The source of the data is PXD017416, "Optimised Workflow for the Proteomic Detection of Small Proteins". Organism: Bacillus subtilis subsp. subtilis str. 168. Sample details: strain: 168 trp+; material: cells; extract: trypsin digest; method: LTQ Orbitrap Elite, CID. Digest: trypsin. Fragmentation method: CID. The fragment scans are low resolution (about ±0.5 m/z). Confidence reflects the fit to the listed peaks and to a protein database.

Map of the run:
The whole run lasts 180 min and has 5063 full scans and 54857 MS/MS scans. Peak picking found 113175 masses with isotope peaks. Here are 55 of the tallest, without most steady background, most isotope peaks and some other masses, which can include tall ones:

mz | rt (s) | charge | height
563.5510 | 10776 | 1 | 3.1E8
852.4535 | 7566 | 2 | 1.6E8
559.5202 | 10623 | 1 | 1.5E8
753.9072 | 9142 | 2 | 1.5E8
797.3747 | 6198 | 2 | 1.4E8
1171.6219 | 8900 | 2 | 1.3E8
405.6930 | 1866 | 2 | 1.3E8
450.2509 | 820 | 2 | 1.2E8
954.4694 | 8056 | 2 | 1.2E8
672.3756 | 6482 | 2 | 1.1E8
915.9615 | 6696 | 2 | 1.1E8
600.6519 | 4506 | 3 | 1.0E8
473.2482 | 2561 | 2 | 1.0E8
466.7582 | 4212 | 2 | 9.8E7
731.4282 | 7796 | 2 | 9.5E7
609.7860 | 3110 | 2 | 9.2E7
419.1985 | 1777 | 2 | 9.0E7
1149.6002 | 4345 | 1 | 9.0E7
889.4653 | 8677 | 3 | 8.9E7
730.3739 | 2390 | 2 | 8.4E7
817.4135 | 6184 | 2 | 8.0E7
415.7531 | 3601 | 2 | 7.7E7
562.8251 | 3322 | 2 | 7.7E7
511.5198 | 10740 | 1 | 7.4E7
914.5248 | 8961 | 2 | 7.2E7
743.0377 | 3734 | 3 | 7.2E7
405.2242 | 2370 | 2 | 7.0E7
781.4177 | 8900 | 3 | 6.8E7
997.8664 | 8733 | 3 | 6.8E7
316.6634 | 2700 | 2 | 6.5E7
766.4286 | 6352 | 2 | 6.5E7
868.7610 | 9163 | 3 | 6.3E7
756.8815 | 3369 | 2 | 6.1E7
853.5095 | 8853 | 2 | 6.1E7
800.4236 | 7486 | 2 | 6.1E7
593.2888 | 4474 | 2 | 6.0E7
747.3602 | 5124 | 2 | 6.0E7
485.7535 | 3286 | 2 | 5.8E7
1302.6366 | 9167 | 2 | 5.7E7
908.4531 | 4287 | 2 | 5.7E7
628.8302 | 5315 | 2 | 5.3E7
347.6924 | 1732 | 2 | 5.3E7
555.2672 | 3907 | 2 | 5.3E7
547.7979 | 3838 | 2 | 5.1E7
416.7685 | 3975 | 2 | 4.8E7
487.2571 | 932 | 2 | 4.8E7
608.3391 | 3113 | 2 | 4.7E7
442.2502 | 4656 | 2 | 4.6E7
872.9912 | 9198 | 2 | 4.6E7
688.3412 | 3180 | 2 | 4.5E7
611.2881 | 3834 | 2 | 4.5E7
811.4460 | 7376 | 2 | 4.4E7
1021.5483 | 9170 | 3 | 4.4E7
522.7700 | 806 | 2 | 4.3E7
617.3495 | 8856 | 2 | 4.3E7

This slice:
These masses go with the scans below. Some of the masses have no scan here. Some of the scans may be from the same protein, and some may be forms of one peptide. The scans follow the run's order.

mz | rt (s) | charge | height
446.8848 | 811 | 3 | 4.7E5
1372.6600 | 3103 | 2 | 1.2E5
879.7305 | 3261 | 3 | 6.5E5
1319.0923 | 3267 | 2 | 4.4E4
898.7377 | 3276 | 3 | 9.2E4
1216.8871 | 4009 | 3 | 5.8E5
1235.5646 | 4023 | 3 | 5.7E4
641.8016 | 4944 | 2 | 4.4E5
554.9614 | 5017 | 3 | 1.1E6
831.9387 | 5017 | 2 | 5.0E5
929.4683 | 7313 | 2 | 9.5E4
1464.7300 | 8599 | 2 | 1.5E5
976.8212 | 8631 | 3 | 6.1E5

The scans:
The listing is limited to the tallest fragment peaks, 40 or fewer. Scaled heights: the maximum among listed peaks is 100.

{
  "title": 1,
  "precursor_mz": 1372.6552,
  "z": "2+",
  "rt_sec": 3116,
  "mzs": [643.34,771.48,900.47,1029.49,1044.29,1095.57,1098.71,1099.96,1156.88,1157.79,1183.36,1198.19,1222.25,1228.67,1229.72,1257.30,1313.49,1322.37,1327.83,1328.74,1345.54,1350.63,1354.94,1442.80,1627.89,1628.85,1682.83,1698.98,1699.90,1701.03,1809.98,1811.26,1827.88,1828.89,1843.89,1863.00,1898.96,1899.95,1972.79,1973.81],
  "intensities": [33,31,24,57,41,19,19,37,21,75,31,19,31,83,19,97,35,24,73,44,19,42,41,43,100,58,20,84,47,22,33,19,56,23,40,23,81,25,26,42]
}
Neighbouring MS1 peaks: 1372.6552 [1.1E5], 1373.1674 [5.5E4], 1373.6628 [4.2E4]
Best candidate: TEAQVQSTAEAGQDVAKEEQAQEPAK picked at isotope +1
Probability: 0.98
Interpreted peaks: 643.34 (y6); 771.48 (y7); 900.47 (y8); 1029.49 (y9); 1044.29 (y20^2+); 1098.71 (b11-H2O); 1157.79 (y22^2+ or y10); 1228.67 (y11); 1229.72 (y11 13C); 1257.30 (y24^2+); 1327.83 (y12); 1328.74 (y12 13C); 1442.80 (y13); 1627.89 (y15); 1628.85 (y15 13C); 1698.98 (y16); 1699.90 (y16 13C); 1827.88 (y17); 1828.89 (y17 13C); 1843.89 (b18); 1898.96 (y18); 1899.95 (y18 13C); 1972.79 (b19)

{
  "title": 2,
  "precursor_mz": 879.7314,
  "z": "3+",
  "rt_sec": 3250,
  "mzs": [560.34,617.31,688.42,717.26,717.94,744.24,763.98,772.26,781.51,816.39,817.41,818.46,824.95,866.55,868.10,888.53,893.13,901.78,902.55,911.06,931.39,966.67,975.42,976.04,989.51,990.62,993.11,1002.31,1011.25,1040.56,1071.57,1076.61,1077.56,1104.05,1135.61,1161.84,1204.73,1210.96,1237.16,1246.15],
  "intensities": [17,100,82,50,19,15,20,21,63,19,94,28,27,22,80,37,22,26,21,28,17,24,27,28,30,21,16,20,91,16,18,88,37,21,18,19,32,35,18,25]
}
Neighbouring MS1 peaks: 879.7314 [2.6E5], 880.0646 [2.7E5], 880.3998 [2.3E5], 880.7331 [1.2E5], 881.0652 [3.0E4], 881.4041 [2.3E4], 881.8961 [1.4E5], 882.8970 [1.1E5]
Best candidate: GSDESDDAKTEAQVQSTAEAGQDVAK
Probability: 0.99
Interpreted peaks: 560.34 (y5); 617.31 (y6); 688.42 (y7); 717.26 (b14^2+); 781.51 (b15^2+); 817.41 (y8); 818.46 (y8 13C); 824.95 (b16^2+); 866.55 (b17-H2O^2+); 888.53 (y9); 911.06 (b18^2+); 931.39 (y18^2+); 966.67 (y19^2+ or b19-H2O^2+); 975.42 (b19^2+); 989.51 (y10); 990.62 (y10 13C); 1011.25 (b20^2+); 1076.61 (y11); 1077.56 (y11 13C); 1135.61 (b11); 1204.73 (y12); 1210.96 (b24^2+); 1237.16 (b25-H2O^2+); 1246.15 (b25^2+)

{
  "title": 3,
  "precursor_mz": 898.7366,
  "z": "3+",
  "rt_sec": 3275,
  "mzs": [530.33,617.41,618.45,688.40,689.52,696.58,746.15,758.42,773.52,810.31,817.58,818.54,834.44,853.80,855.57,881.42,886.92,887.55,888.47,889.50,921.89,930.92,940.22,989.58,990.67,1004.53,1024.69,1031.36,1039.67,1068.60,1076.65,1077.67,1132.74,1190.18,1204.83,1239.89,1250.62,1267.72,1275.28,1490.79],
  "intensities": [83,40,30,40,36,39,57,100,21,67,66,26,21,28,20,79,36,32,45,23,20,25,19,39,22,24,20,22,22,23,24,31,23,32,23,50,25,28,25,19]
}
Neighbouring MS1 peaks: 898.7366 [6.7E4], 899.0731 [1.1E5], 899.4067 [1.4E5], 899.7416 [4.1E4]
Best candidate: no reliable match

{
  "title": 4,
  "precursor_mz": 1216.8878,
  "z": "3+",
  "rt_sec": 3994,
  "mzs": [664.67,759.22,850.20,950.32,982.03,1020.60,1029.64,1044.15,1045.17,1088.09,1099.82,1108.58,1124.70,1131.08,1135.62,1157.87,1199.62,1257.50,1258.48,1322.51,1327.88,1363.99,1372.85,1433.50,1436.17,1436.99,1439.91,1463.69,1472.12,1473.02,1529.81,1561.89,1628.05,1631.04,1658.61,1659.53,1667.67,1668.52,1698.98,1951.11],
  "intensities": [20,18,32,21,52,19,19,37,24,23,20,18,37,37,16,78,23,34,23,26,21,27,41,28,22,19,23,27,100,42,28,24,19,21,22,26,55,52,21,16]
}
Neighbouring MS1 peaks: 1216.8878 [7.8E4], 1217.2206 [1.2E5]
Best candidate: GSDESDDAKTEAQVQ(+0.98)STAEAGQDVAKEEQAQEPAK
Probability: 0.50
Could also be: GSDESDDAKTEAQVQSTAEAGQ(+0.98)DVAKEEQAQEPAK [0.15]; GSDESDDAKTEAQVQSTAEAGQDVAKEEQ(+0.98)AQEPAK [0.05]; GSDESDDAKTEAQVQSTAEAGQDVAKEEQAQ(+0.98)EPAK [0.05]
Interpreted peaks (first sequence): 664.67 (y12^2+); 759.22 (b8-H2O); 850.20 (y16^2+); 950.32 (y18^2+); 982.03 (y28^3+); 1020.60 (b30-H2O^3+ or y29^3+); 1029.64 (y9); 1044.15 (y20^2+); 1108.58 (y21^2+); 1135.62 (b11); 1157.87 (y22^2+ or y10); 1257.50 (y24^2+); 1322.51 (y25^2+); 1327.88 (y12); 1363.99 (y26-H2O^2+ or y26-NH3^2+); 1372.85 (y26^2+); 1433.50 (b14); 1439.91 (b28^2+); 1463.69 (y28-NH3^2+ or y28-H2O^2+); 1472.12 (y28^2+); 1529.81 (y29^2+); 1631.04 (y31^2+); 1667.67 (b32^2+); 1698.98 (y16)

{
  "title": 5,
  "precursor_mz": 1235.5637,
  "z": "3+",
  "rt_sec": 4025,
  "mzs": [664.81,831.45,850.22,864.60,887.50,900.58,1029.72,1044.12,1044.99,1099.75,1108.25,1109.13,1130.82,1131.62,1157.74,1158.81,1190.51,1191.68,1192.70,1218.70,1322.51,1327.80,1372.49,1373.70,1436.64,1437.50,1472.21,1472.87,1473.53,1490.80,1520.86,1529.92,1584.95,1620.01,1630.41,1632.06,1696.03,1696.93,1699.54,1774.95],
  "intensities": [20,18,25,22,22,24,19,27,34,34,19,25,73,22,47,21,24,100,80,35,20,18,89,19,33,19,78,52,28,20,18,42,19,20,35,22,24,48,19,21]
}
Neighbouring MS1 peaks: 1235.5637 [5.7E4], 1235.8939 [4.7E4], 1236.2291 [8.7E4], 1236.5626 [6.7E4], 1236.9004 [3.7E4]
Best candidate: (+57.02)-GSDESDDAKTEAQVQSTAEAGQDVAKEEQAQEPAK
Probability: 0.30
Interpreted peaks: 664.81 (y12^2+); 850.22 (y16^2+); 900.58 (y8); 1029.72 (y9); 1044.12 (y20^2+); 1108.25 (y21^2+); 1157.74 (y10); 1158.81 (y10 13C); 1327.80 (y12); 1372.49 (y26^2+); 1436.64 (y27^2+); 1472.21 (y28^2+); 1490.80 (b14); 1630.41 (y31^2+); 1696.03 (b32^2+)

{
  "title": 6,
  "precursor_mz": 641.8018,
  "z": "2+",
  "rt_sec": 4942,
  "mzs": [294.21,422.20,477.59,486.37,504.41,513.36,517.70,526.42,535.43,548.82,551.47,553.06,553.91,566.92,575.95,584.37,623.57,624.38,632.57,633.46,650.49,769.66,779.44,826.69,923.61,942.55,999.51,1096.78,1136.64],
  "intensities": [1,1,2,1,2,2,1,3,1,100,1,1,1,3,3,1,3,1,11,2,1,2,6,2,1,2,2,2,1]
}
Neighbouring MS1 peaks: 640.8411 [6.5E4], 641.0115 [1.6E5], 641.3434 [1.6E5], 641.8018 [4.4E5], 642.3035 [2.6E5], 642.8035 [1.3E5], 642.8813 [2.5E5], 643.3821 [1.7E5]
Best candidate: DAPGYEDLQFK
Probability: 0.99
Interpreted peaks: 504.41 (b5); 548.82 (y9^2+); 779.44 (y6); 1096.78 (y9); 1136.64 (b10)

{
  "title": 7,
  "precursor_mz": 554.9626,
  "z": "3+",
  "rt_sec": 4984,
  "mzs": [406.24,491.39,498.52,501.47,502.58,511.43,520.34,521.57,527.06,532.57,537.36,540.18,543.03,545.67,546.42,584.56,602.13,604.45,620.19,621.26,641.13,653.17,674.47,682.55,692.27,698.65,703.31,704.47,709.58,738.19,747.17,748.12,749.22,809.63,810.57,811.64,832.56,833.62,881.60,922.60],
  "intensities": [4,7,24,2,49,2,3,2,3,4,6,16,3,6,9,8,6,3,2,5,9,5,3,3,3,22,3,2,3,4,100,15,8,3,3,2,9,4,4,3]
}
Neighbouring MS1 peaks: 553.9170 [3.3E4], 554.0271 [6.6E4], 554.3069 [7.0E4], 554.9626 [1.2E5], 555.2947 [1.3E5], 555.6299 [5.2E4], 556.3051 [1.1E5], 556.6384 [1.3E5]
Best candidate: (+57.02)-LPDIGEGIHEGEIVK
Probability: 0.85
Interpreted peaks: 491.39 (y9^2+); 498.52 (y14^3+); 584.56 (y11^2+); 641.13 (y12^2+); 674.47 (y6); 682.55 (b6); 698.65 (y13^2+); 709.58 (b13^2+); 747.17 (y14^2+)

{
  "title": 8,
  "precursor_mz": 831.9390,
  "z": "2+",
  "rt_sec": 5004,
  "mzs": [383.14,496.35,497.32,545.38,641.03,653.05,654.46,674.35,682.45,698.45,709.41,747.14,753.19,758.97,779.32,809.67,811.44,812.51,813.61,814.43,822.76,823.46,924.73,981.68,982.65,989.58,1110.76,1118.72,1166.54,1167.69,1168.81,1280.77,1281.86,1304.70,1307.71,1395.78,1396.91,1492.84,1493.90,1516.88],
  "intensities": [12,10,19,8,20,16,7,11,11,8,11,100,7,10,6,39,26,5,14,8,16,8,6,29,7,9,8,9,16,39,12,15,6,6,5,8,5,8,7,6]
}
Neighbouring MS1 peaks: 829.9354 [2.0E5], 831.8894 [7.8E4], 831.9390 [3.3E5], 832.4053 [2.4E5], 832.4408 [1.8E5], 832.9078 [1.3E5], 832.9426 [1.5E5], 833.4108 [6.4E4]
Same neutral mass as scan 7, in a different charge state and at about the same time. The peaks in common include scan 7's b6, b13^2+, y6, y12^2+, y13^2+ and y14^2+.
Best candidate: (+57.02)-LPDIGEGIHEGEIVK
Probability: 0.85
Interpreted peaks: 383.14 (b3); 496.35 (b4); 545.38 (y5); 641.03 (y12^2+); 653.05 (b12^2+); 654.46 (a6); 674.35 (y6); 682.45 (b6); 698.45 (y13^2+); 709.41 (b13^2+); 747.14 (y14^2+); 758.97 (b14^2+); 811.44 (y7); 812.51 (y7 13C); 822.76 (precursor-H2O^2+); 924.73 (y8); 981.68 (y9); 982.65 (y9 13C); 989.58 (b9); 1110.76 (y10); 1118.72 (b10); 1167.69 (y11); 1168.81 (y11 13C); 1280.77 (y12); 1281.86 (y12 13C); 1304.70 (b12); 1395.78 (y13); 1396.91 (y13 13C); 1492.84 (y14); 1493.90 (y14 13C); 1516.88 (b14)

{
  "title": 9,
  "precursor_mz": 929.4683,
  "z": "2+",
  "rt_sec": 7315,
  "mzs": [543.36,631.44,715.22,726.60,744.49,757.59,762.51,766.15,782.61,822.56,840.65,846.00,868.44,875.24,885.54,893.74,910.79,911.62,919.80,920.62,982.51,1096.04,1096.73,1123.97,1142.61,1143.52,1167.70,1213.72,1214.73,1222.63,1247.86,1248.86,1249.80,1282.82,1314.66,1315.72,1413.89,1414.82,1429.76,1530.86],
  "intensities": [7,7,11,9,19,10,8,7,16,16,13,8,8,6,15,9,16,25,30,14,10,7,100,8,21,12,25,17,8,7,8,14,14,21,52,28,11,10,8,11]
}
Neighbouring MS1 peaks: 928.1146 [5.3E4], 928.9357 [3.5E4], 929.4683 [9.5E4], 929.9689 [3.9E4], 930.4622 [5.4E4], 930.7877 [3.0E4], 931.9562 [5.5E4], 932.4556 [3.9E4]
Best candidate: TIITFDAPGYEDLQFK
Probability: 0.90
Interpreted peaks: 744.49 (b7-H2O); 762.51 (b7); 766.15 (y13^2+); 822.56 (y14^2+); 982.51 (y8-NH3); 1096.73 (y9); 1167.70 (y10); 1282.82 (y11); 1429.76 (y12); 1530.86 (y13)

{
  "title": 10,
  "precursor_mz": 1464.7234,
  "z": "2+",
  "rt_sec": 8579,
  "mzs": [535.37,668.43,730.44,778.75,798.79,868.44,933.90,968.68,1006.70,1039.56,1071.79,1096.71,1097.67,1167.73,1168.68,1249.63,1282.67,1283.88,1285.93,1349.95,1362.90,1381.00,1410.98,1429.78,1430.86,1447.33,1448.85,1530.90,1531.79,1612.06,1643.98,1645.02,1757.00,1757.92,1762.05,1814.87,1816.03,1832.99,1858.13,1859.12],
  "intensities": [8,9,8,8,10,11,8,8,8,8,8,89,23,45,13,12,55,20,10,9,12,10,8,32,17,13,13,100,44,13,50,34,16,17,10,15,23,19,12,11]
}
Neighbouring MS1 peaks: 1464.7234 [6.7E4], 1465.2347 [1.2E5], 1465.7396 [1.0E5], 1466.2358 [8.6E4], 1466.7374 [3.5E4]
Relative to scan 9, this peptide measures about 1070.51 Da heavier. Recurring here: scan 9's y9, y10, y11, y12 and y13. Moved by the same mass: that scan's b7 to 1832.99 (b18 here).
Best candidate: VEEGTVATVGQTIITFDAPGYEDLQFK
Probability: 0.90
Interpreted peaks: 535.37 (y4); 668.43 (b7-H2O); 868.44 (b9-H2O); 1096.71 (y9); 1097.67 (y9 13C); 1167.73 (y10); 1168.68 (y10 13C); 1282.67 (y11); 1285.93 (b13); 1381.00 (b14-H2O); 1429.78 (y12); 1430.86 (y12 13C); 1530.90 (y13); 1531.79 (y13 13C); 1643.98 (y14); 1645.02 (y14 13C); 1757.00 (y15); 1757.92 (y15 13C); 1762.05 (b17); 1816.03 (b18-NH3); 1832.99 (b18); 1858.13 (y16); 1859.12 (y16 13C)

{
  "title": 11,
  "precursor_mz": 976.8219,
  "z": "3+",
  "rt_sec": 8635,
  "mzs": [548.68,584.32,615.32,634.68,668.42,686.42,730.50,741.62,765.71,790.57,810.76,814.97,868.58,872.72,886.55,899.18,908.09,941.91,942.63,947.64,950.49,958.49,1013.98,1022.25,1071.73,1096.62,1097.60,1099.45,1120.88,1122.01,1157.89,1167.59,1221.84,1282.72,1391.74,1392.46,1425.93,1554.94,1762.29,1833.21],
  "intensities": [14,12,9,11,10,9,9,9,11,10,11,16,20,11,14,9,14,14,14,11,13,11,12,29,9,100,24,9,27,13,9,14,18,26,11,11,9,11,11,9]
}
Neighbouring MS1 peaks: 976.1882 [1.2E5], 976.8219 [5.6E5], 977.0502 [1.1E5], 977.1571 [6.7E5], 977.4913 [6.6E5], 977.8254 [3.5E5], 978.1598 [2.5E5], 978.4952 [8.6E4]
The same neutral mass as scan 10, at another charge. The peaks in common include that scan's y9, y10 and y11.
Best candidate: VEEGTVATVGQTIITFDAPGYEDLQFK
Probability: 0.90
Interpreted peaks: 584.32 (y10^2+); 615.32 (b6); 634.68 (b13-H2O^2+); 668.42 (b7-H2O); 686.42 (b7); 741.62 (b15-H2O^2+); 814.97 (b16-H2O^2+); 868.58 (b9-H2O); 872.72 (b17-H2O^2+); 886.55 (b9); 908.09 (b18-H2O^2+); 942.63 (y7); 1022.25 (y18^2+); 1071.73 (y19^2+ or b11); 1096.62 (y9); 1097.60 (y9 13C); 1157.89 (y21^2+); 1167.59 (y10); 1282.72 (y11); 1391.74 (b26^2+)

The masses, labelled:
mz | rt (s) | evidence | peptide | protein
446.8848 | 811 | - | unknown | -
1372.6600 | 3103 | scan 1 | TEAQVQSTAEAGQDVAKEEQAQEPAK picked at isotope +1 | pdhC
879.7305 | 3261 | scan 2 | GSDESDDAKTEAQVQSTAEAGQDVAK | pdhC
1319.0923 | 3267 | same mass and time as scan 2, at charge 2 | GSDESDDAKTEAQVQSTAEAGQDVAK | pdhC
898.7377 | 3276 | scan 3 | unknown | -
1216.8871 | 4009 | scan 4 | GSDESDDAKTEAQVQ(+0.98)STAEAGQDVAKEEQAQEPAK (only a guess) | pdhC, if the peptide is right
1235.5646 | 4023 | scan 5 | (+57.02)-GSDESDDAKTEAQVQSTAEAGQDVAKEEQAQEPAK (only a guess) | pdhC, if the peptide is right
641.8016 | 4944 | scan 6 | DAPGYEDLQFK | pdhC
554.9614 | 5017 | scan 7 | (+57.02)-LPDIGEGIHEGEIVK | pdhC
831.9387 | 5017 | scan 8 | (+57.02)-LPDIGEGIHEGEIVK | pdhC
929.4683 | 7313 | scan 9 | TIITFDAPGYEDLQFK | pdhC
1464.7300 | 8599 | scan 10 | VEEGTVATVGQTIITFDAPGYEDLQFK | pdhC
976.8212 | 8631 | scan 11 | VEEGTVATVGQTIITFDAPGYEDLQFK | pdhC

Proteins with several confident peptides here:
- Scans 1, 2, 6, 7, 8, 9, 10 and 11: 6 peptides of Dihydrolipoyllysine-residue acetyltransferase component of pyruvate dehydrogenase complex (pdhC, P21883). These scans cover residues 7-21 and 61-122 of its 442 residues. Scans 4 and 5 may belong here too.